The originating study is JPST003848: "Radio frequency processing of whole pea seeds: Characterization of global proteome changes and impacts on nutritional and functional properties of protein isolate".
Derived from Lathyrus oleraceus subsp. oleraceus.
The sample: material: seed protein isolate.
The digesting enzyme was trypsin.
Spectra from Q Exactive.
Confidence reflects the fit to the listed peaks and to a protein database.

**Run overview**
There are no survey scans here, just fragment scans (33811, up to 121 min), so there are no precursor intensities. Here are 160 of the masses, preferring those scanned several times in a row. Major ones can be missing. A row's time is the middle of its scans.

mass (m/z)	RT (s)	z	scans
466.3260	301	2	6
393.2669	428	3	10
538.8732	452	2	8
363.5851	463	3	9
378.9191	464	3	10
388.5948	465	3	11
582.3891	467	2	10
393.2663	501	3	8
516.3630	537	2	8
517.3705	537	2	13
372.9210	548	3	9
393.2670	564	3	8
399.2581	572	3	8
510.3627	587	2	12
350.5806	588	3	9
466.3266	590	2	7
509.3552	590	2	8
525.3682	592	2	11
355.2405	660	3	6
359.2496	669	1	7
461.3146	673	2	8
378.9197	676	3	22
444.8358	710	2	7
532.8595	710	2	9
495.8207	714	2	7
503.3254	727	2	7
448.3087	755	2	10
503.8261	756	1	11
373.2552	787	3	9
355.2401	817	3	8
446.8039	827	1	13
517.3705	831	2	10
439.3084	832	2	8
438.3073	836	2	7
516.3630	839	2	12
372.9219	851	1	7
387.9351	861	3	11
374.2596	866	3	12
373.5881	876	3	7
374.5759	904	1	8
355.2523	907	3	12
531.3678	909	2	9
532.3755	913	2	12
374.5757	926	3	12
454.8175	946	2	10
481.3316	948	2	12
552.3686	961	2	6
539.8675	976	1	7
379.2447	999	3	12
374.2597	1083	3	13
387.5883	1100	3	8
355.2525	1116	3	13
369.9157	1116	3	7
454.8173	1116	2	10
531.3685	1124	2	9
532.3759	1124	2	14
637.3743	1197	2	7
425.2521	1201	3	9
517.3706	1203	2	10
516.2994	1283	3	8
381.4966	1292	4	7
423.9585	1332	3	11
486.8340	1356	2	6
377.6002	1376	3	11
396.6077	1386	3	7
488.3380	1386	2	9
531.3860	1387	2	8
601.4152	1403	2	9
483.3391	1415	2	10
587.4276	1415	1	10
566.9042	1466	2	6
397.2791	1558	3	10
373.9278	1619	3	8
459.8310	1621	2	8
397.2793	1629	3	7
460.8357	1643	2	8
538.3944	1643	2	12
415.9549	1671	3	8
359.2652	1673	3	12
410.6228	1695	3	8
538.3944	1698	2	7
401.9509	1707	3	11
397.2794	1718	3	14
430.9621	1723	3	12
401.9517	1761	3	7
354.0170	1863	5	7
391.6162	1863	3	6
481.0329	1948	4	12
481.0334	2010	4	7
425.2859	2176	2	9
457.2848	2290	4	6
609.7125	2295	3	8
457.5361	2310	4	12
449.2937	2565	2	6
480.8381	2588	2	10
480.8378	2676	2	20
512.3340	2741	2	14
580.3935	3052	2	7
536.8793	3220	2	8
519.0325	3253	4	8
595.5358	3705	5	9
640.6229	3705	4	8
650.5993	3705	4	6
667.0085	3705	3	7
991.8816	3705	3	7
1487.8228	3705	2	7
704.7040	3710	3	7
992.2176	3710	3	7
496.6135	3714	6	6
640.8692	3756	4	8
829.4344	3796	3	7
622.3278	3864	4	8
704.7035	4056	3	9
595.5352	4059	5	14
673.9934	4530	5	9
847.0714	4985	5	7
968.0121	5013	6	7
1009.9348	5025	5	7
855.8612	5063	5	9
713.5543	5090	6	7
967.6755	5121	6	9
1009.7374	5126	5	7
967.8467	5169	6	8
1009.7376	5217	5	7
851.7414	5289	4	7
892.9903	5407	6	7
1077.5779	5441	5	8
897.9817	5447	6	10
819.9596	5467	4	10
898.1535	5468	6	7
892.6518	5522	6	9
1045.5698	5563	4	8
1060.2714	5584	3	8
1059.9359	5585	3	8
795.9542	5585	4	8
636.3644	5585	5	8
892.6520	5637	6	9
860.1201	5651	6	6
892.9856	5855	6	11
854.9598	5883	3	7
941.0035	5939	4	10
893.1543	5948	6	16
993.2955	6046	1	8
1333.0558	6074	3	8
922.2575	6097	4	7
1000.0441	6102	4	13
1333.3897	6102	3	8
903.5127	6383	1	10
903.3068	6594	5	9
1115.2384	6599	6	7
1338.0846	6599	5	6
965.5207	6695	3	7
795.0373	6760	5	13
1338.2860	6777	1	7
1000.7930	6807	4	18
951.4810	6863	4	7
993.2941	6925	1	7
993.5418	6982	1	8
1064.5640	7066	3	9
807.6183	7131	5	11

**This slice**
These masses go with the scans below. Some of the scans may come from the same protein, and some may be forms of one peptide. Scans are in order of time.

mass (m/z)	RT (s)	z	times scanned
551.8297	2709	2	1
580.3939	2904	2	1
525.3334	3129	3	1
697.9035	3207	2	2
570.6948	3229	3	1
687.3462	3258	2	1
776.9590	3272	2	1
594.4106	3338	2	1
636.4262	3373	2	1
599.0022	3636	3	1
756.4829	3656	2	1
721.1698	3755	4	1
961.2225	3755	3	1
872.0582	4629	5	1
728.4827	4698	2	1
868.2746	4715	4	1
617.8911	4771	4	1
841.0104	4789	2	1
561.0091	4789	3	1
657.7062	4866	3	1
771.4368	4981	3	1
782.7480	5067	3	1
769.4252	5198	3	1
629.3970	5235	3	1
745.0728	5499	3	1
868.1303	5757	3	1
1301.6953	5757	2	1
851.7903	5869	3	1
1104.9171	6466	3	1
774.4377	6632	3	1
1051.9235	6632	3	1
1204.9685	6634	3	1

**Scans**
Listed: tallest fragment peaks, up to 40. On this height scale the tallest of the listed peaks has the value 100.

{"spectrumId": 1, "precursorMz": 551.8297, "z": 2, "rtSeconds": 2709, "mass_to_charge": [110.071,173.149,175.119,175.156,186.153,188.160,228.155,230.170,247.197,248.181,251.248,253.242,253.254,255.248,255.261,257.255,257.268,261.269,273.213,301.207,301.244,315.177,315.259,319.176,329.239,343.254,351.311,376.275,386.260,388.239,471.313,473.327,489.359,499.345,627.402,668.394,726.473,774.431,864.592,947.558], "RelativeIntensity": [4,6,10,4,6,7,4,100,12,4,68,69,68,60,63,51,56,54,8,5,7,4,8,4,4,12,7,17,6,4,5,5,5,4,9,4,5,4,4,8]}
Annotation:
175.119  y1
774.431  y7
329.239  b1
386.260  b2
499.345  b3
627.402  b4
726.473  b5
301.244  a1
230.170  cleaved tag
Suggested sequence: (+229.16)-VGLQVMAR (confidence 0.75); or other (confidence 0.25)
From: Lachrymatory-factor synthase (KIW84_061296, A0A9D5A408), if the peptide is right

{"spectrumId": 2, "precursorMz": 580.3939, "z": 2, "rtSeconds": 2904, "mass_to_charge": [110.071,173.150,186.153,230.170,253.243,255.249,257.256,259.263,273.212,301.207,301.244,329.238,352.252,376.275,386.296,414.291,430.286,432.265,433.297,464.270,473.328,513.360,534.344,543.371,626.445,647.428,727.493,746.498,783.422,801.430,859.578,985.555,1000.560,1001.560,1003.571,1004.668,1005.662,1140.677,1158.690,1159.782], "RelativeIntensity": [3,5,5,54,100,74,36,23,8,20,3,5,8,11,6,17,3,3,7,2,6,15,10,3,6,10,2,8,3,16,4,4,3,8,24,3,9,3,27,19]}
Annotation:
376.275  y1
433.297  y2
534.344  y3
647.428  y4
746.498  y5
859.578  y6
301.207  b1
414.291  b2
513.360  b3
626.445  b4
727.493  b5
273.212  a1
386.296  a2
1159.782  prec
230.170  cleaved tag
Suggested sequence: (+229.16)-AIVLTGK(+229.16) (confidence 0.99)
From: Altered inheritance of mitochondria protein 1 (KIW84_011109, A0A9D5BC66)

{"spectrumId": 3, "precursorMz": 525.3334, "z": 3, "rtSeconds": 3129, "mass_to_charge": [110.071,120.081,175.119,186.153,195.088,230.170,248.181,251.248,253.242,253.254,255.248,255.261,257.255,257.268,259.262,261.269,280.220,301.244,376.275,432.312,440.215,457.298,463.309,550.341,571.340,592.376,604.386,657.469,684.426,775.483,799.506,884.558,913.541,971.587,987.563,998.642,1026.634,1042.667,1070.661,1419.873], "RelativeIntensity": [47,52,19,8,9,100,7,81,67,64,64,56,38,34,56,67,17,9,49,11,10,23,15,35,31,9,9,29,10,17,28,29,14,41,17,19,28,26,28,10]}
Annotation:
175.119  y1
775.483  y6
987.563  y8
799.506  b3
1026.634  b5
998.642  a5
120.081  immonium F
230.170  cleaved tag
Suggested sequence: (+229.16)-K(+229.16)PDNIIIFR (confidence 0.80); or other (confidence 0.20)
From: Protein argonaute-4 (KIW84_053306, A0A9D4WUQ5), if the peptide is right

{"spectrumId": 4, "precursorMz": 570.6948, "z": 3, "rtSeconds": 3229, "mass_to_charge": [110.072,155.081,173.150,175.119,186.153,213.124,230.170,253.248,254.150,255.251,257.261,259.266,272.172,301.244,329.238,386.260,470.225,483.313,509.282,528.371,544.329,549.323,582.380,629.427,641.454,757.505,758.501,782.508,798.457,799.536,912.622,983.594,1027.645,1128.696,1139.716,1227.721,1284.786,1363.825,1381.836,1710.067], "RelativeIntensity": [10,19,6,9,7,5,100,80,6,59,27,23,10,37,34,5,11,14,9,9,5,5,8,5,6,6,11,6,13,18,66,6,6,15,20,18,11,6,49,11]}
Annotation:
175.119  y1
272.172  y2
629.427  y3
799.536  y5
912.622  y6
1027.645  y7
1128.696  y8
1284.786  y10
1381.836  y11
329.238  b1
483.313  b3
582.380  b4
798.457  b6
782.508  y5-NH3
1363.825  y11-H2O
301.244  a1
1710.067  prec
254.150  int(PGV)
470.225  int(PGVTD)
528.371  int(GLK(+229.16))
641.454  int(IGLK(+229.16))
230.170  cleaved tag
Suggested sequence: (+229.16)-VPGVTDIGLK(+229.16)PR (confidence 0.99)
From: Altered inheritance of mitochondria protein 1 (KIW84_011109, A0A9D5BC66)

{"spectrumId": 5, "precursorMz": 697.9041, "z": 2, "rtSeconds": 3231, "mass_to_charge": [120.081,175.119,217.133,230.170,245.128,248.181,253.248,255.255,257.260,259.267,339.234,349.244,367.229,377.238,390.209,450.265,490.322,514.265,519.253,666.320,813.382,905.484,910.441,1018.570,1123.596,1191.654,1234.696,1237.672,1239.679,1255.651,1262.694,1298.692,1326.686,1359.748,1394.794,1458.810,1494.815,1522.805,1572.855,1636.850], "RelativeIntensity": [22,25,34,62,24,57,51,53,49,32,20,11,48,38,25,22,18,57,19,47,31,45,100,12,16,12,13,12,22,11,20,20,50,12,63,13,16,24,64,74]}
Annotation:
175.119  y1
905.484  y8
1018.570  y9
377.238  b1
490.322  b2
349.244  a1
1394.794  prec
120.081  immonium F
230.170  cleaved tag
Suggested sequence: (+229.16)-FIPYTAQAVR (confidence 0.65); or other (confidence 0.35)
From: Inosine-5'-monophosphate dehydrogenase (KIW84_032991, A0A9D4XX99), if the peptide is right

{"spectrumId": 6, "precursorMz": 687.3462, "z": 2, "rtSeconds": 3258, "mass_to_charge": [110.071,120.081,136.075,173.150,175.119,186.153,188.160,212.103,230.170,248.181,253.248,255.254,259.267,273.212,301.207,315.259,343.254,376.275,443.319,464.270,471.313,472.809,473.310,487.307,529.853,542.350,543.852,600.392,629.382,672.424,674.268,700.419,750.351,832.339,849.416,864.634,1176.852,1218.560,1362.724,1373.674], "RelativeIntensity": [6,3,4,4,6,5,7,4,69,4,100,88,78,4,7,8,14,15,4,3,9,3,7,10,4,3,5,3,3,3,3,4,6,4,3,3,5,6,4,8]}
Annotation:
376.275  y1
674.268  y3
832.339  y5
343.254  b1
471.313  b2
542.350  b3
629.382  b4
700.419  b5
849.416  b6
315.259  a1
443.319  a2
672.424  a5
1373.674  prec
230.170  cleaved tag
Suggested sequence: [+229.1629]-LQASAC[+45.9877]C[+45.9877]K[+229.1629] (confidence 0.90)
From: Beta-D-xylosidase 7 (KIW84_022300, A0A9D5B6G5)

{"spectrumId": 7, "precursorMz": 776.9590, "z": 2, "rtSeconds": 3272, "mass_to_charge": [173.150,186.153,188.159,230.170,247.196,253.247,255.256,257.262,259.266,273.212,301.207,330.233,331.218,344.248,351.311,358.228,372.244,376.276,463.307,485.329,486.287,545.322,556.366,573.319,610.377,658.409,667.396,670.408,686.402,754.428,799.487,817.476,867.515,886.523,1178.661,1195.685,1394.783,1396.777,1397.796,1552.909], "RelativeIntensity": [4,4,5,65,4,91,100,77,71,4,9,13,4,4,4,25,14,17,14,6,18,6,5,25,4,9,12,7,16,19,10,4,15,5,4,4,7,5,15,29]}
Annotation:
376.276  y1
463.307  y2
301.207  b1
372.244  b2
485.329  b3
556.366  b4
670.408  b5
817.476  b6
273.212  a1
344.248  a2
1552.909  prec
230.170  cleaved tag
Suggested sequence: (+229.16)-AAIANFVSSSK(+229.16) (confidence 0.90)
From: Protein disulfide-isomerase (KIW84_076133, A0A9D4VVN5)

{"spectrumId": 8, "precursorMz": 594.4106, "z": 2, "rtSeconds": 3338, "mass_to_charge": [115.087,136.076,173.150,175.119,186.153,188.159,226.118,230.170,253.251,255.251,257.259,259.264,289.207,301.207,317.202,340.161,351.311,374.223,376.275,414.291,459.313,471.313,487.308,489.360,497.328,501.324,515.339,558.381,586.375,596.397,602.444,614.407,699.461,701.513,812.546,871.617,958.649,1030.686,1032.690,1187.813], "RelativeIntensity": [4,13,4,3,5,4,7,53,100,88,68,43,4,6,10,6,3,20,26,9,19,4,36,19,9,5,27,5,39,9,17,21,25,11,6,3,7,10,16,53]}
Annotation:
376.275  y1
489.360  y2
602.444  y3
701.513  y4
871.617  y6
317.202  b1
374.223  b2
487.308  b3
586.375  b4
699.461  b5
812.546  b6
289.207  a1
459.313  a3
558.381  a4
1187.813  prec
230.170  cleaved tag
Suggested sequence: (+229.16)-SGIVLLK(+229.16) (confidence 0.99)
From: Beta-D-xylosidase 7 (KIW84_022300, A0A9D5B6G5)

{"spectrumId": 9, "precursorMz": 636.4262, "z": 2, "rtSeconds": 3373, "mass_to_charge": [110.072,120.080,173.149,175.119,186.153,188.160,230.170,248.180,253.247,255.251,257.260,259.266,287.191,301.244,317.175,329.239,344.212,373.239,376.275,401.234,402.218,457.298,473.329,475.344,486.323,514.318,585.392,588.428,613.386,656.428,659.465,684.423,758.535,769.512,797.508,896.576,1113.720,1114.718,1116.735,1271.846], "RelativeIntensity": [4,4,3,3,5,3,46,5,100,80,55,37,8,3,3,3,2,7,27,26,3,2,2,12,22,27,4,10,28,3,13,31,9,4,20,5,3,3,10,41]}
Annotation:
376.275  y1
475.344  y2
588.428  y3
659.465  y4
758.535  y5
287.191  b1
401.234  b2
514.318  b3
613.386  b4
684.423  b5
797.508  b6
896.576  b7
373.239  a2
486.323  a3
585.392  a4
656.428  a5
769.512  a6
1271.846  prec
230.170  cleaved tag
Suggested sequence: (+229.16)-GNIVALVK(+229.16) (confidence 0.99)
From: Inosine-5'-monophosphate dehydrogenase (KIW84_032991, A0A9D4XX99)

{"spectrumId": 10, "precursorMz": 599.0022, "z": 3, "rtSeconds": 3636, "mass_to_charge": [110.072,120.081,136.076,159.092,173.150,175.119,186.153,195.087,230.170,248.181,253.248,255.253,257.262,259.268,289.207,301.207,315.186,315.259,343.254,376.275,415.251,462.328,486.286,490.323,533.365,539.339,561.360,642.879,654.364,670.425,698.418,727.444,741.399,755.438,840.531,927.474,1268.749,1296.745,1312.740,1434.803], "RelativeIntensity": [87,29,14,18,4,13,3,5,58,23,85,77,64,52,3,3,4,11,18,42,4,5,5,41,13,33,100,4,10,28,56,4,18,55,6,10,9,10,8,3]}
Annotation:
376.275  y1
539.339  y2
654.364  y3
741.399  y4
927.474  y5
343.254  b1
490.323  b2
561.360  b3
698.418  b4
755.438  b5
315.259  a1
462.328  a2
533.365  a3
670.425  a4
727.444  a5
195.087  int(HG)
110.072  immonium H
120.081  immonium F
136.076  immonium Y
159.092  immonium W
230.170  cleaved tag
Suggested sequence: (+229.16)-LFAHGIWSDYK(+229.16) (confidence 0.99)
From: COP9 signalosome complex subunit 7 (KIW84_033278, A0A9D4XY34)

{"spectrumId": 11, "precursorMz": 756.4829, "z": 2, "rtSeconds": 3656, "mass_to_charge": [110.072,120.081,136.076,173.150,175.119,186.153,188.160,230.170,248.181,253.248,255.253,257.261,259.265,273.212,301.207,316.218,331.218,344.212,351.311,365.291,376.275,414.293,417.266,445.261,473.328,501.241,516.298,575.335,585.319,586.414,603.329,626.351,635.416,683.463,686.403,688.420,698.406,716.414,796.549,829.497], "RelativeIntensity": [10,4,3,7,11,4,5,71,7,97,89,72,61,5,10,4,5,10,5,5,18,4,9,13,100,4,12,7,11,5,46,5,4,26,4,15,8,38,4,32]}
Annotation:
376.275  y1
473.328  y2
586.414  y3
683.463  y4
796.549  y5
344.212  b1
445.261  b2
516.298  b3
603.329  b4
716.414  b5
829.497  b6
585.319  b4-H2O
698.406  b5-H2O
316.218  a1
417.266  a2
575.335  a4
688.420  a5
230.170  cleaved tag
Suggested sequence: (+229.16)-NTASILPLPK(+229.16) (confidence 0.80); or (+229.16)-NTASLLPLPK(+229.16) (confidence 0.20)
The I/L forms fit the peaks equally well.
From: Beta-D-xylosidase 7 (KIW84_022300, A0A9D5B6G5)

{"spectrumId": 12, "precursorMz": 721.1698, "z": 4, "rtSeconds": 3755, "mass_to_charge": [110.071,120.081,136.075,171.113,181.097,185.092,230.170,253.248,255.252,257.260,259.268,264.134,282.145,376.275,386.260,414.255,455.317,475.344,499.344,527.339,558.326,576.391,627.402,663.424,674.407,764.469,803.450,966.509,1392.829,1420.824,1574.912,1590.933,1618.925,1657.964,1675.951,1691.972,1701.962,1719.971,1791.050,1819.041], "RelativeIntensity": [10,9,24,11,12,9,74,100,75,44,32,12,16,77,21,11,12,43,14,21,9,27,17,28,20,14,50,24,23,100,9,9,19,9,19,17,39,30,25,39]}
Annotation:
376.275  y1
475.344  y2
576.391  y3
663.424  y4
764.469  y5
414.255  b2
527.339  b3
674.407  b4
803.450  b5
966.509  b6
1420.824  b8
1618.925  b10
1719.971  b11
1819.041  b12
1701.962  b11-H2O
386.260  a2
499.344  a3
1392.829  a8
1590.933  a10
1691.972  a11
1791.050  a12
455.317  int(PK(+229.16))
120.081  immonium F
136.075  immonium Y
230.170  cleaved tag
Suggested sequence: (+229.16)-PSLFEYPK(+229.16)PTTVPTTTSTVK(+229.16) (confidence 0.99)
From: 26S proteasome non-ATPase regulatory subunit 1 homolog (KIW84_070205, A0A9D4ZTB4)

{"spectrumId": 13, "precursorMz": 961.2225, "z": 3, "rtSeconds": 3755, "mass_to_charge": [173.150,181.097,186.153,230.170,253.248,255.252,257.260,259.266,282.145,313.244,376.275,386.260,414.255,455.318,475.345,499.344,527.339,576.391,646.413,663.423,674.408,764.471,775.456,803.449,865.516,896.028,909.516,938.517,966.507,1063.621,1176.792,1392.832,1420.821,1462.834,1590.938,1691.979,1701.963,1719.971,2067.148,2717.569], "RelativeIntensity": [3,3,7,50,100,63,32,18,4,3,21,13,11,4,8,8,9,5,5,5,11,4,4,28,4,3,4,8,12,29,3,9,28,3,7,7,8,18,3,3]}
The same neutral mass as scan 12, in a different charge state and at about the same time. The peaks in common include scan 12's b6, b8, b11, y1, y2, y3, y4 and y5.
Annotation:
376.275  y1
475.345  y2
576.391  y3
663.423  y4
764.471  y5
865.516  y6
1063.621  y8
414.255  b2
527.339  b3
674.408  b4
803.449  b5
966.507  b6
1420.821  b8
1719.971  b11
1701.963  b11-H2O
386.260  a2
499.344  a3
646.413  a4
775.456  a5
938.517  a6
1392.832  a8
1691.979  a11
230.170  cleaved tag
Suggested sequence: (+229.16)-PSLFEYPK(+229.16)PTTVPTTTSTVK(+229.16) (confidence 0.99)
From: 26S proteasome non-ATPase regulatory subunit 1 homolog (KIW84_070205, A0A9D4ZTB4)

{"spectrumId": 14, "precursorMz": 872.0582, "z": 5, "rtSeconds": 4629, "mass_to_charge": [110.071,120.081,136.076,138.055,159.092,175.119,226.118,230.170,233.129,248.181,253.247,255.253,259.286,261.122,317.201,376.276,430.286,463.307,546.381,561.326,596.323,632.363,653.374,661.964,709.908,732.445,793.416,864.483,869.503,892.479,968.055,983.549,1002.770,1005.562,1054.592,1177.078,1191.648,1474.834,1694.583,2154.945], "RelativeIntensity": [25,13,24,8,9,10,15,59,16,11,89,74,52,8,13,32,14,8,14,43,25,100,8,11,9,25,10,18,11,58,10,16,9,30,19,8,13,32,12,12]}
Annotation:
376.276  y1
546.381  y3
732.445  y5
869.503  y6
983.549  y7
1054.592  y8
1191.648  y9
596.323  y9^2
1474.834  y12
968.055  y16^2
317.201  b1
430.286  b2
561.326  b3
632.363  b4
892.479  b6
1005.562  b7
864.483  a6
226.118  int(PQ)
233.129  int(PY-CO)
261.122  int(PY)
110.071  immonium H
136.076  immonium Y
230.170  cleaved tag
Suggested sequence: (+229.16)-SLMAPYLPQGGTGGGGSPYSEGGALYALGLIHANHGEGIK(+229.16) (confidence 0.90)
From: 26S proteasome non-ATPase regulatory subunit 1 homolog (KIW84_070205, A0A9D4ZTB4)

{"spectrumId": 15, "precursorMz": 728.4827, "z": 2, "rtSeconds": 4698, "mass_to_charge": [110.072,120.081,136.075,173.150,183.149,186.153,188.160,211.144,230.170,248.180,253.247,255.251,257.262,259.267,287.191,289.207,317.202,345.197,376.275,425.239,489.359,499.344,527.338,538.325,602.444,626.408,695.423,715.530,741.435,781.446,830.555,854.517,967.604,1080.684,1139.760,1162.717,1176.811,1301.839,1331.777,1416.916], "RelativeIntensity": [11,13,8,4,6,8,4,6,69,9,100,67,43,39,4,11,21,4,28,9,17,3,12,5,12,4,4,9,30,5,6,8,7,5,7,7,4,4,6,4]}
Annotation:
376.275  y1
489.359  y2
602.444  y3
715.530  y4
830.555  y5
1139.760  y8
317.202  b1
527.338  b3
626.408  b4
741.435  b5
854.517  b6
967.604  b7
1080.684  b8
289.207  a1
499.344  a3
425.239  int(PLVD)
538.325  int(PLVDL)
230.170  cleaved tag
Suggested sequence: (+229.16)-SPLVDLLIK(+229.16) (confidence 0.99)
From: Altered inheritance of mitochondria protein 1 (KIW84_011109, A0A9D5BC66)

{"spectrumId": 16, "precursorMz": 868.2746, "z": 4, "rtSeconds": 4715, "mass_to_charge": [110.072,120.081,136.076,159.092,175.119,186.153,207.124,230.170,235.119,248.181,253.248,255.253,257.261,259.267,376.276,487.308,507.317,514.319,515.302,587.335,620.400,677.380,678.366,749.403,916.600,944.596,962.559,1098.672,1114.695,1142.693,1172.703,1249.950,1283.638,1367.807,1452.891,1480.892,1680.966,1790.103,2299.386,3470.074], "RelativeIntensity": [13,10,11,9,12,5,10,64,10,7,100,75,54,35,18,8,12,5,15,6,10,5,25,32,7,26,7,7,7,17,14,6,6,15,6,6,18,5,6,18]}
Annotation:
376.276  y1
507.317  y2
620.400  y3
962.559  y6
1790.103  y11
587.335  b3
944.596  b4
1142.693  b6
1367.807  b9
1480.892  b10
1680.966  b12
916.600  a4
1114.695  a6
1452.891  a10
3470.074  prec
120.081  immonium F
230.170  cleaved tag
Suggested sequence: (+229.16)-QTQK(+229.16)PTPAGLAEFIK(+229.16)PLNEVIMK(+229.16) (confidence 0.99)
From: Adenylyl cyclase-associated protein (KIW84_074285, A0A9D5A099)

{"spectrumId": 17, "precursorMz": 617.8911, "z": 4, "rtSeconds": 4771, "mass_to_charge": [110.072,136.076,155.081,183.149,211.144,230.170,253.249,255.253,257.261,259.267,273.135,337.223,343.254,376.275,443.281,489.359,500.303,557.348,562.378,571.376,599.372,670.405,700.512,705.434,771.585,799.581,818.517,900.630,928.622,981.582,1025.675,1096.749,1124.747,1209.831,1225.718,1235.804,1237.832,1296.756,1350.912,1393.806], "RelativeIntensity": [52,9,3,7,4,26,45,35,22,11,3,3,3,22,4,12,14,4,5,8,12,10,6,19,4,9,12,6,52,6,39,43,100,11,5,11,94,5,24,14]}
Annotation:
376.275  y1
489.359  y2
705.434  y4
818.517  y5
981.582  y6
343.254  b1
700.512  b2
799.581  b3
928.622  b4
1025.675  b5
1124.747  b6
1237.832  b7
1350.912  b8
771.585  a3
900.630  a4
1096.749  a6
1209.831  a7
110.072  immonium H
136.076  immonium Y
230.170  cleaved tag
Suggested sequence: (+229.16)-LK(+229.16)VEPVLLHYLSEIK(+229.16) (confidence 0.99)
From: Uncharacterized protein (KIW84_075956, A0A9D4VXT3)

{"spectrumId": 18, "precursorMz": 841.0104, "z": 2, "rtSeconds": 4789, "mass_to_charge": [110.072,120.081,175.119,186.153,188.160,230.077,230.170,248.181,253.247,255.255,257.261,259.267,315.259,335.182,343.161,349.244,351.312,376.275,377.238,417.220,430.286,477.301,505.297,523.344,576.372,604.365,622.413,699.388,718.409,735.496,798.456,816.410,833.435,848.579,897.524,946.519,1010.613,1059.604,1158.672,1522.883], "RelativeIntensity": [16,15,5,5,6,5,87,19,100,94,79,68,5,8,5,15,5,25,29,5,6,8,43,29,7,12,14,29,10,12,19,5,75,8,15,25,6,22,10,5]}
Annotation:
376.275  y1
523.344  y2
622.413  y3
735.496  y4
848.579  y5
377.238  b1
505.297  b2
604.365  b3
718.409  b4
833.435  b5
946.519  b6
1059.604  b7
1158.672  b8
816.410  b5-NH3
349.244  a1
477.301  a2
576.372  a3
343.161  int(NDI)
120.081  immonium F
230.170  cleaved tag
Suggested sequence: (+229.16)-FQVNDILVFK(+229.16) (confidence 0.99)
From: Phytocyanin domain-containing protein (KIW84_056788, A0A9D4X463)

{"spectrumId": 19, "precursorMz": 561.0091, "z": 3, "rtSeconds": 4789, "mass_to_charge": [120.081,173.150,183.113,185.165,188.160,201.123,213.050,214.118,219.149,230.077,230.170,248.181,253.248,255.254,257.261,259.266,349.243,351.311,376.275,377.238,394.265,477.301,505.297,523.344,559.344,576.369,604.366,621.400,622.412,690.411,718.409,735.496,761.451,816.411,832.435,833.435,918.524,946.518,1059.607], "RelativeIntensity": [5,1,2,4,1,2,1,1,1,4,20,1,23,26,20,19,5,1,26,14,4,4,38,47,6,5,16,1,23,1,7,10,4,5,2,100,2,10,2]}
The same neutral mass as scan 18, in a different charge state and at about the same time. The peaks in common include scan 18's b4, b5, b6, b7, y1, y2, y3 and y4.
Annotation:
376.275  y1
523.344  y2
622.412  y3
735.496  y4
377.238  b1
505.297  b2
604.366  b3
718.409  b4
833.435  b5
946.518  b6
1059.607  b7
816.411  b5-NH3
349.243  a1
477.301  a2
576.369  a3
690.411  a4
918.524  a6
214.118  int(VN)
230.077  int(ND)
120.081  immonium F
230.170  cleaved tag
Suggested sequence: (+229.16)-FQVNDILVFK(+229.16) (confidence 0.99)
From: Phytocyanin domain-containing protein (KIW84_056788, A0A9D4X463)

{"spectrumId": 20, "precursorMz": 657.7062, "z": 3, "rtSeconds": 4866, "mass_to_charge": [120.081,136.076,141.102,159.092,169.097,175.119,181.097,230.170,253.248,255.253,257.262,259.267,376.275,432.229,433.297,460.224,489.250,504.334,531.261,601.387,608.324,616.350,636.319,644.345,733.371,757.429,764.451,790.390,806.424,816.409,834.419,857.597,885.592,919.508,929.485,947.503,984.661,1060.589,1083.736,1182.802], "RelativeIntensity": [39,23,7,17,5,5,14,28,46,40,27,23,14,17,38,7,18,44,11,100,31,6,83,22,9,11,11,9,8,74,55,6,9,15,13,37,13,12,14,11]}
Annotation:
376.275  y1
433.297  y2
504.334  y3
601.387  y4
764.451  y5
432.229  b2
489.250  b3
636.319  b4
733.371  b5
834.419  b6
947.503  b7
1060.589  b8
816.409  b6-H2O
929.485  b7-H2O
608.324  a4
806.424  a6
919.508  a7
141.102  int(PA-CO)
169.097  int(PA)
120.081  immonium F
136.076  immonium Y
230.170  cleaved tag
Suggested sequence: (+229.16)-SDGFPTLLFYPAGK(+229.16) (confidence 0.99)
From: Protein disulfide-isomerase (KIW84_076133, A0A9D4VVN5)

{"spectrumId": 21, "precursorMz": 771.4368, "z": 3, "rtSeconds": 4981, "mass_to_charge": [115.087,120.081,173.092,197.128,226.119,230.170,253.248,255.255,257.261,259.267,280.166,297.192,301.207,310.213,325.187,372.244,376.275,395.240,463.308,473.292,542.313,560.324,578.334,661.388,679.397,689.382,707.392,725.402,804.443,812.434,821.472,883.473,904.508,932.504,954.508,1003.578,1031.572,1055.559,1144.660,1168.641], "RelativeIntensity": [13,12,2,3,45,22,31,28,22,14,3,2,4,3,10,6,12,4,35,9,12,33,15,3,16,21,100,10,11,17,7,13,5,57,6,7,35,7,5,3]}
Annotation:
376.275  y1
463.308  y2
578.334  y3
725.402  y4
812.434  y5
883.473  y6
954.508  y7
1055.559  y8
1168.641  y9
301.207  b1
372.244  b2
473.292  b3
560.324  b4
707.392  b5
804.443  b6
932.504  b7
1031.572  b8
1144.660  b9
542.313  b4-H2O
689.382  b5-H2O
679.397  a5
904.508  a7
1003.578  a8
173.092  int(AT)
226.119  int(PQ)
325.187  int(PQV)
120.081  immonium F
230.170  cleaved tag
Suggested sequence: (+229.16)-AATSFPQVILTAASFDSK(+229.16) (confidence 0.99)
From: Beta-D-xylosidase 7 (KIW84_022300, A0A9D5B6G5)

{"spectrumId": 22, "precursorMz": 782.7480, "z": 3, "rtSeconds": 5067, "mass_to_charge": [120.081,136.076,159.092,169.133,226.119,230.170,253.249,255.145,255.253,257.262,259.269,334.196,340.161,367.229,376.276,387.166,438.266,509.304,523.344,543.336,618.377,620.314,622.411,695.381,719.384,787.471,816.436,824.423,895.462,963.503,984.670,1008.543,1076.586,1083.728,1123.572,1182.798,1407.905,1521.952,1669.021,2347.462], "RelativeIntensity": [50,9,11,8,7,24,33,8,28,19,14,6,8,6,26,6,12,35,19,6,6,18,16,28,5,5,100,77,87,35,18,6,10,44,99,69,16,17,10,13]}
Annotation:
620.314  y5
719.384  y6
816.436  y7
963.503  y8
1076.586  y9
367.229  b1
438.266  b2
509.304  b3
695.381  b4
824.423  b5
895.462  b6
1008.543  b7
1123.572  b8
255.145  y2-NH3
387.166  int(AWE)
120.081  immonium F
136.076  immonium Y
159.092  immonium W
230.170  cleaved tag
Suggested sequence: (+229.16)-HAAWEALDFLFPVGQYPR (confidence 0.99)
From: Uncharacterized protein (KIW84_075956, A0A9D4VXT3)

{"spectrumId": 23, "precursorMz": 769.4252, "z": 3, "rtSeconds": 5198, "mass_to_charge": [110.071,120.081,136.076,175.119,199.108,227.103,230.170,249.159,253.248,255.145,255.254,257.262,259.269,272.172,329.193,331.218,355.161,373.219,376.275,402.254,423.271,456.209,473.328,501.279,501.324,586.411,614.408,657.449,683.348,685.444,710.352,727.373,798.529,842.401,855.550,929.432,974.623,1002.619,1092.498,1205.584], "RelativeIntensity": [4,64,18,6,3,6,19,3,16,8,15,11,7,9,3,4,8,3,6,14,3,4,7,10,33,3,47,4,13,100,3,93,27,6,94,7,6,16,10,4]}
Annotation:
175.119  y1
272.172  y2
373.219  y3
501.279  y4
727.373  y6
842.401  y7
929.432  y8
1092.498  y9
1205.584  y10
331.218  b1
402.254  b2
501.324  b3
614.408  b4
685.444  b5
798.529  b6
855.550  b7
1002.619  b8
255.145  y2-NH3
710.352  y6-NH3
473.328  a3
586.411  a4
657.449  a5
974.623  a8
199.108  int(TP)
227.103  int(PE)
355.161  int(PEQ)
456.209  int(PEQT)
120.081  immonium F
136.076  immonium Y
230.170  cleaved tag
Suggested sequence: (+229.16)-TAVLALGFVLYSDPEQTPR (confidence 0.99)
From: 26S proteasome non-ATPase regulatory subunit 1 homolog (KIW84_070205, A0A9D4ZTB4)

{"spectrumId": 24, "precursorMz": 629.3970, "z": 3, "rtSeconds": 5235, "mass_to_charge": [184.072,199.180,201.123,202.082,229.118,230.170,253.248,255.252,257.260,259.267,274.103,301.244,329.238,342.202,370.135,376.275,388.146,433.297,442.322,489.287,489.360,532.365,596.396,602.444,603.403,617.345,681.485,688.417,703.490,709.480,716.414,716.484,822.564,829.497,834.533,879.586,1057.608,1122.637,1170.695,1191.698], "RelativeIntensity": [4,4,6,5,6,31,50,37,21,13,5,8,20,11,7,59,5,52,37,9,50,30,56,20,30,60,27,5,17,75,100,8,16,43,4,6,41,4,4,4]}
Annotation:
376.275  y1
433.297  y2
532.365  y3
603.403  y4
716.484  y5
489.287  b3
617.345  b4
716.414  b5
829.497  b6
1057.608  b8
1170.695  b9
688.417  a5
201.123  int(LD-CO)
229.118  int(LD)
342.202  int(ILD)
230.170  cleaved tag
Suggested sequence: (+229.16)-TSAQVILDLIAVGK(+229.16) (confidence 0.99)
From: Altered inheritance of mitochondria protein 1 (KIW84_011109, A0A9D5BC66)
Likely interfering peptide: (+229.16)-VLPGLIGGSADLASSNMTLLK(+229.16) [z=4] - b2 442.322, y2 489.360, b4 596.396, y3 602.444, y4 703.490, b5 709.480, b6 822.564, y5 834.533, b7 879.586, y8 1122.637

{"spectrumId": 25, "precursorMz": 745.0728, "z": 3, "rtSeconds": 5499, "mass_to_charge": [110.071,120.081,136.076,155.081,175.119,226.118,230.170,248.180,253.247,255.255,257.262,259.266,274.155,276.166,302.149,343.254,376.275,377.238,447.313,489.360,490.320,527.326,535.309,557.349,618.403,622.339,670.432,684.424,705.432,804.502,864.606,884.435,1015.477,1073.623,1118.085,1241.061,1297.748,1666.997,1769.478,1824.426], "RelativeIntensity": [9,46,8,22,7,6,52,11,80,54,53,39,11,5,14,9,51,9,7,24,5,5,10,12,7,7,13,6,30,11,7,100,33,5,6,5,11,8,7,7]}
Annotation:
376.275  y1
489.360  y2
618.403  y3
705.432  y4
804.502  y5
377.238  b1
535.309  b3
622.339  b4
884.435  b6
1015.477  b7
155.081  int(PG)
302.149  int(PGF)
120.081  immonium F
230.170  cleaved tag
Suggested sequence: (+229.16)-FSASFDMPGFLVSELK(+229.16) (confidence 0.99)
From: Serine hydroxymethyltransferase (KIW84_052968, A0A9D4WP21)

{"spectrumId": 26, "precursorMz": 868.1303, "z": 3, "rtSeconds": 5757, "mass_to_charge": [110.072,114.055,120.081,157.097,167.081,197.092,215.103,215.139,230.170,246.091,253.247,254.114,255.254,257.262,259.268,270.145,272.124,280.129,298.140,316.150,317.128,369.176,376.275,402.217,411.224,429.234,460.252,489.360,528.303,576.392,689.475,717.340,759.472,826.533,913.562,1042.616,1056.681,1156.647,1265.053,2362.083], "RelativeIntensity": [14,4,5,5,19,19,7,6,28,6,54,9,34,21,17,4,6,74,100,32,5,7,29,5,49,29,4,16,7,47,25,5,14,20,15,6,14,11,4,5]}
Annotation:
376.275  y1
489.360  y2
576.392  y3
689.475  y4
826.533  y5
913.562  y6
1042.616  y7
1156.647  y8
114.055  b1
215.103  b2
316.150  b3
429.234  b4
528.303  b5
197.092  b2-H2O
298.140  b3-H2O
411.224  b4-H2O
215.139  int(TL)
246.091  int(GGM)
317.128  int(AGGM)
110.072  immonium H
230.170  cleaved tag
Suggested sequence: (+42.01)-ATTLVSSAGGMLAMLNESHLSLK(+229.16) (confidence 0.99)
From: 26S proteasome non-ATPase regulatory subunit 1 homolog (KIW84_070205, A0A9D4ZTB4)

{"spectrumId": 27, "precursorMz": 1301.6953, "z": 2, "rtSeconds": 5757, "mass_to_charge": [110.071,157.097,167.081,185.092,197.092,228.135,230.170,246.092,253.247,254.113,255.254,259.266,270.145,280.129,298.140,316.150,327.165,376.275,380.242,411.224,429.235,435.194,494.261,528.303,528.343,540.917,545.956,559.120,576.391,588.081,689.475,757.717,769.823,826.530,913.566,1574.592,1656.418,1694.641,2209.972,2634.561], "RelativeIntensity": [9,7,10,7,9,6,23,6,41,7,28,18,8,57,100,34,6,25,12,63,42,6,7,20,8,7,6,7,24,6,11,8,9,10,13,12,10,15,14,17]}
Same neutral mass as scan 26, at another charge and at about the same time. Shared peaks include scan 26's b3, b4, b5, y1, y3, y4, y5 and y6.
Annotation:
376.275  y1
576.391  y3
689.475  y4
826.530  y5
913.566  y6
316.150  b3
429.235  b4
528.303  b5
197.092  b2-H2O
298.140  b3-H2O
411.224  b4-H2O
228.135  int(LN)
246.092  int(GGM)
110.071  immonium H
230.170  cleaved tag
Suggested sequence: (+42.01)-ATTLVSSAGGMLAMLNESHLSLK(+229.16) (confidence 0.90)
From: 26S proteasome non-ATPase regulatory subunit 1 homolog (KIW84_070205, A0A9D4ZTB4)

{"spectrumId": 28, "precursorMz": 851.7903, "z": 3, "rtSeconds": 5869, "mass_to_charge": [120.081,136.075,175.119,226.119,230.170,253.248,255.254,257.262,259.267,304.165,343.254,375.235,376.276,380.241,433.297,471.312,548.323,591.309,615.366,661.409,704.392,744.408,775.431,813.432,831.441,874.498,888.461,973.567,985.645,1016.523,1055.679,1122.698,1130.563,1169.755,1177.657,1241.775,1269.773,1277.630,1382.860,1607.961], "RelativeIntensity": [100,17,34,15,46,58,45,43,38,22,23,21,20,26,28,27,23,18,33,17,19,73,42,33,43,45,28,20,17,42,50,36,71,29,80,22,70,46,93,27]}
Annotation:
175.119  y1
375.235  y3
591.309  y5
704.392  y6
775.431  y7
874.498  y8
973.567  y9
1177.657  y11
343.254  b1
471.312  b2
615.366  b4
744.408  b5
831.441  b6
888.461  b7
1016.523  b8
1130.563  b9
1277.630  b10
813.432  b6-H2O
304.165  int(FVG)
120.081  immonium F
230.170  cleaved tag
Suggested sequence: (+229.16)-LQGSESGQNFVGFVVALSESIR (confidence 0.99)
From: Serine/threonine-protein phosphatase 2A activator (KIW84_074446, A0A9D4VRB5)

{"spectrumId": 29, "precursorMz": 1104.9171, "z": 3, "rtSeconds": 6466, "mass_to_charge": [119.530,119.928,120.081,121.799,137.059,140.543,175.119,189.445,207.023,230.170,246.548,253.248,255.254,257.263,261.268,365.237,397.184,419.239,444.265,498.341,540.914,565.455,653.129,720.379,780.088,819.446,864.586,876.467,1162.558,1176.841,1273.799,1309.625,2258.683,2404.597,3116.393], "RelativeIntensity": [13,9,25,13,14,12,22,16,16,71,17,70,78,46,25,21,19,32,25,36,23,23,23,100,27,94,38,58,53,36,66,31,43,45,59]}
Annotation:
175.119  y1
498.341  y4
1273.799  y12
444.265  b2
720.379  b4
819.446  b5
876.467  b6
1162.558  b9
120.081  immonium F
230.170  cleaved tag
Suggested sequence: [+229.1629]-VDFEVGNDGVAVITMC[+45.9877]NPPVNALALPIIR (confidence 0.90)
From: Altered inheritance of mitochondria protein 1 (KIW84_011109, A0A9D5BC66)

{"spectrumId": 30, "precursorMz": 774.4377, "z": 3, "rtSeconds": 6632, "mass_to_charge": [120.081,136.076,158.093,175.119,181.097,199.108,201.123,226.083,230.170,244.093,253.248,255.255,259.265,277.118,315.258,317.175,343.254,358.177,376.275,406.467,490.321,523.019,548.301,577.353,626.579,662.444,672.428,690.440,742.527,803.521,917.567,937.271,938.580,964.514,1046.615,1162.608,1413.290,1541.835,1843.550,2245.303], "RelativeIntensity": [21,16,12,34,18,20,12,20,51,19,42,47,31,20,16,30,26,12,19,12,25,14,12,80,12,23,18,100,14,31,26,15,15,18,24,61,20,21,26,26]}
Annotation:
175.119  y1
964.514  y8
1162.608  y10
343.254  b1
490.321  b2
577.353  b3
690.440  b4
803.521  b5
917.567  b6
1046.615  b7
158.093  y1-NH3
672.428  b4-H2O
315.258  a1
662.444  a4
181.097  int(PT-H2O)
199.108  int(PT)
201.123  int(SL)
226.083  int(NE-H2O)
244.093  int(NE)
277.118  int(FE)
120.081  immonium F
230.170  cleaved tag
Suggested sequence: (+229.16)-LFSLINELPTVFEVVTDR (confidence 0.99)
From: PHD finger protein ALFIN-LIKE (KIW84_076707, A0A9D4ZZU5)

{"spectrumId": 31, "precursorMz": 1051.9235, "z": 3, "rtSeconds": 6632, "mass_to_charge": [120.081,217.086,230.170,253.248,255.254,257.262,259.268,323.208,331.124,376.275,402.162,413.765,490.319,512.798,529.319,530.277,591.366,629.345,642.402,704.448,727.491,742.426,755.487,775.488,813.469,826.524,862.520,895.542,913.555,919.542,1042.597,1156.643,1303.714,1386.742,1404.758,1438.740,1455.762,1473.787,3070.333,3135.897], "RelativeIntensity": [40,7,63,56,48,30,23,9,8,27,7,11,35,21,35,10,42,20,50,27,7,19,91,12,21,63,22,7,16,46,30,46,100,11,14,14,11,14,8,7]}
Annotation:
376.275  y1
490.319  y2
591.366  y3
704.448  y4
775.488  y5
862.520  y6
919.542  y7
529.319  b3
642.402  b4
755.487  b5
826.524  b6
913.555  b7
1042.597  b8
1156.643  b9
1303.714  b10
1404.758  b11
895.542  b7-H2O
1386.742  b11-H2O
1473.787  b12-H2O
727.491  a5
331.124  int(SEN)
402.162  int(ASEN)
120.081  immonium F
230.170  cleaved tag
Suggested sequence: (+229.16)-GIELIASENFTSFAVIEALGSALTNK(+229.16) (confidence 0.99)
From: Serine hydroxymethyltransferase (KIW84_052968, A0A9D4WP21)

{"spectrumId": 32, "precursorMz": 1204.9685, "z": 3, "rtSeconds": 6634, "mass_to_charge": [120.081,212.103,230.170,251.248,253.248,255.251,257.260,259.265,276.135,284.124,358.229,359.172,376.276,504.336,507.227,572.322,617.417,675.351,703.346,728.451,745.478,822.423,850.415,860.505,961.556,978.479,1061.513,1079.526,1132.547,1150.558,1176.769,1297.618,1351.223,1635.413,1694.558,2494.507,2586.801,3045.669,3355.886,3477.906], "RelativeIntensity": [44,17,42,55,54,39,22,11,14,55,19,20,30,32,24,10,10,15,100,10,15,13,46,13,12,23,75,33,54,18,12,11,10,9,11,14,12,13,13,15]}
Annotation:
376.276  y1
504.336  y2
617.417  y3
745.478  y4
860.505  y5
961.556  y6
358.229  b1
507.227  b2
703.346  b4
850.415  b5
978.479  b6
1079.526  b7
1150.558  b8
1297.618  b9
728.451  y4-NH3
1061.513  b7-H2O
1132.547  b8-H2O
675.351  a4
822.423  a5
276.135  int(FQ)
284.124  int(PAD)
120.081  immonium F
230.170  cleaved tag
Suggested sequence: [+229.1629]-QC[+45.9877]PVFQTAFLVGSPADIFVNELTDQLQK[+229.1629] (confidence 0.90)
From: Uncharacterized protein (KIW84_075956, A0A9D4VXT3)

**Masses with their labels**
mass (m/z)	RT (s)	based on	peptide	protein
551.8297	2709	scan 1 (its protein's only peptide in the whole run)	(+229.16)-VGLQVMAR (uncertain)	Lachrymatory-factor synthase (A0A9D5A408), if the peptide is right (rests on one peptide)
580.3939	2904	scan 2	(+229.16)-AIVLTGK(+229.16)	Altered inheritance of mitochondria protein 1 (A0A9D5BC66)
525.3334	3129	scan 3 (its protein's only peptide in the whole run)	(+229.16)-K(+229.16)PDNIIIFR (uncertain)	Protein argonaute-4 (A0A9D4WUQ5), if the peptide is right (rests on one peptide)
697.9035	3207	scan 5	(+229.16)-FIPYTAQAVR (uncertain)	Inosine-5'-monophosphate dehydrogenase (A0A9D4XX99), if the peptide is right
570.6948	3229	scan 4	(+229.16)-VPGVTDIGLK(+229.16)PR	Altered inheritance of mitochondria protein 1 (A0A9D5BC66)
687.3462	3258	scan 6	[+229.1629]-LQASAC[+45.9877]C[+45.9877]K[+229.1629]	Beta-D-xylosidase 7 (A0A9D5B6G5)
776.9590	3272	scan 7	(+229.16)-AAIANFVSSSK(+229.16)	Protein disulfide-isomerase (A0A9D4VVN5)
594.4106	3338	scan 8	(+229.16)-SGIVLLK(+229.16)	Beta-D-xylosidase 7 (A0A9D5B6G5)
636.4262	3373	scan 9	(+229.16)-GNIVALVK(+229.16)	Inosine-5'-monophosphate dehydrogenase (A0A9D4XX99)
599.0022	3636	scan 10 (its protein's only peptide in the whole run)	(+229.16)-LFAHGIWSDYK(+229.16)	COP9 signalosome complex subunit 7 (A0A9D4XY34) (rests on one peptide)
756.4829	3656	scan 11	(+229.16)-NTASILPLPK(+229.16) (I or L uncertain)	Beta-D-xylosidase 7 (A0A9D5B6G5)
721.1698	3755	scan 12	(+229.16)-PSLFEYPK(+229.16)PTTVPTTTSTVK(+229.16)	26S proteasome non-ATPase regulatory subunit 1 homolog (A0A9D4ZTB4)
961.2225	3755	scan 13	(+229.16)-PSLFEYPK(+229.16)PTTVPTTTSTVK(+229.16)	26S proteasome non-ATPase regulatory subunit 1 homolog (A0A9D4ZTB4)
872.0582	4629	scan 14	(+229.16)-SLMAPYLPQGGTGGGGSPYSEGGALYALGLIHANHGEGIK(+229.16)	26S proteasome non-ATPase regulatory subunit 1 homolog (A0A9D4ZTB4)
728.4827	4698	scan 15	(+229.16)-SPLVDLLIK(+229.16)	Altered inheritance of mitochondria protein 1 (A0A9D5BC66)
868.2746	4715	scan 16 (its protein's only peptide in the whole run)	(+229.16)-QTQK(+229.16)PTPAGLAEFIK(+229.16)PLNEVIMK(+229.16)	Adenylyl cyclase-associated protein (A0A9D5A099) (rests on one peptide)
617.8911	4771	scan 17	(+229.16)-LK(+229.16)VEPVLLHYLSEIK(+229.16)	Uncharacterized protein (A0A9D4VXT3)
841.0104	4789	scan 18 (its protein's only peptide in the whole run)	(+229.16)-FQVNDILVFK(+229.16)	Phytocyanin domain-containing protein (A0A9D4X463) (rests on one peptide)
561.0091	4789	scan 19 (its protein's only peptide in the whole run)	(+229.16)-FQVNDILVFK(+229.16)	Phytocyanin domain-containing protein (A0A9D4X463) (rests on one peptide)
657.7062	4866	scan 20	(+229.16)-SDGFPTLLFYPAGK(+229.16)	Protein disulfide-isomerase (A0A9D4VVN5)
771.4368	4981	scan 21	(+229.16)-AATSFPQVILTAASFDSK(+229.16)	Beta-D-xylosidase 7 (A0A9D5B6G5)
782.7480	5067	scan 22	(+229.16)-HAAWEALDFLFPVGQYPR	Uncharacterized protein (A0A9D4VXT3)
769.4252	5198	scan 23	(+229.16)-TAVLALGFVLYSDPEQTPR	26S proteasome non-ATPase regulatory subunit 1 homolog (A0A9D4ZTB4)
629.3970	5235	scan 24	(+229.16)-TSAQVILDLIAVGK(+229.16)	Altered inheritance of mitochondria protein 1 (A0A9D5BC66)
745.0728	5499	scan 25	(+229.16)-FSASFDMPGFLVSELK(+229.16)	Serine hydroxymethyltransferase (A0A9D4WP21)
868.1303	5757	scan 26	(+42.01)-ATTLVSSAGGMLAMLNESHLSLK(+229.16)	26S proteasome non-ATPase regulatory subunit 1 homolog (A0A9D4ZTB4)
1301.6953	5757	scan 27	(+42.01)-ATTLVSSAGGMLAMLNESHLSLK(+229.16)	26S proteasome non-ATPase regulatory subunit 1 homolog (A0A9D4ZTB4)
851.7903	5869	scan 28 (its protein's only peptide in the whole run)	(+229.16)-LQGSESGQNFVGFVVALSESIR	Serine/threonine-protein phosphatase 2A activator (A0A9D4VRB5) (rests on one peptide)
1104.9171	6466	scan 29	[+229.1629]-VDFEVGNDGVAVITMC[+45.9877]NPPVNALALPIIR	Altered inheritance of mitochondria protein 1 (A0A9D5BC66)
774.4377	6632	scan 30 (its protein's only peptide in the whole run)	(+229.16)-LFSLINELPTVFEVVTDR	PHD finger protein ALFIN-LIKE (A0A9D4ZZU5) (rests on one peptide)
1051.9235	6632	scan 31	(+229.16)-GIELIASENFTSFAVIEALGSALTNK(+229.16)	Serine hydroxymethyltransferase (A0A9D4WP21)
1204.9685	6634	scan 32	[+229.1629]-QC[+45.9877]PVFQTAFLVGSPADIFVNELTDQLQK[+229.1629]	Uncharacterized protein (A0A9D4VXT3)

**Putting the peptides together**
- Scans 2, 4, 15, 24 and 29: 5 peptides of Altered inheritance of mitochondria protein 1 (KIW84_011109, A0A9D5BC66). These scans cover residues 6-34, 51-57, 293-304, 462-475 and 559-567 of its 722 residues.
- Scans 6, 8, 11 and 21: 4 peptides of Beta-D-xylosidase 7 (KIW84_022300, A0A9D5B6G5). These scans cover residues 119-136, 216-223 and 410-426 of its 785 residues.
- Scans 7 and 20: 2 peptides of Protein disulfide-isomerase (KIW84_076133, A0A9D4VVN5). These scans cover residues 298-308 and 508-521 of its 583 residues.
- Scans 12, 13, 14, 23, 26 and 27: 4 peptides of 26S proteasome non-ATPase regulatory subunit 1 homolog (KIW84_070205, A0A9D4ZTB4). These scans cover residues 2-24, 435-474, 632-650 and 823-842 of its 1005 residues.
- Scans 17, 22 and 32: 3 peptides of Uncharacterized protein (KIW84_075956, A0A9D4VXT3). These scans cover residues 211-253 and 290-307 of its 358 residues.
- Scans 25 and 31: 2 peptides of Serine hydroxymethyltransferase (KIW84_052968, A0A9D4WP21). These scans cover residues 33-58 and 453-468 of its 471 residues.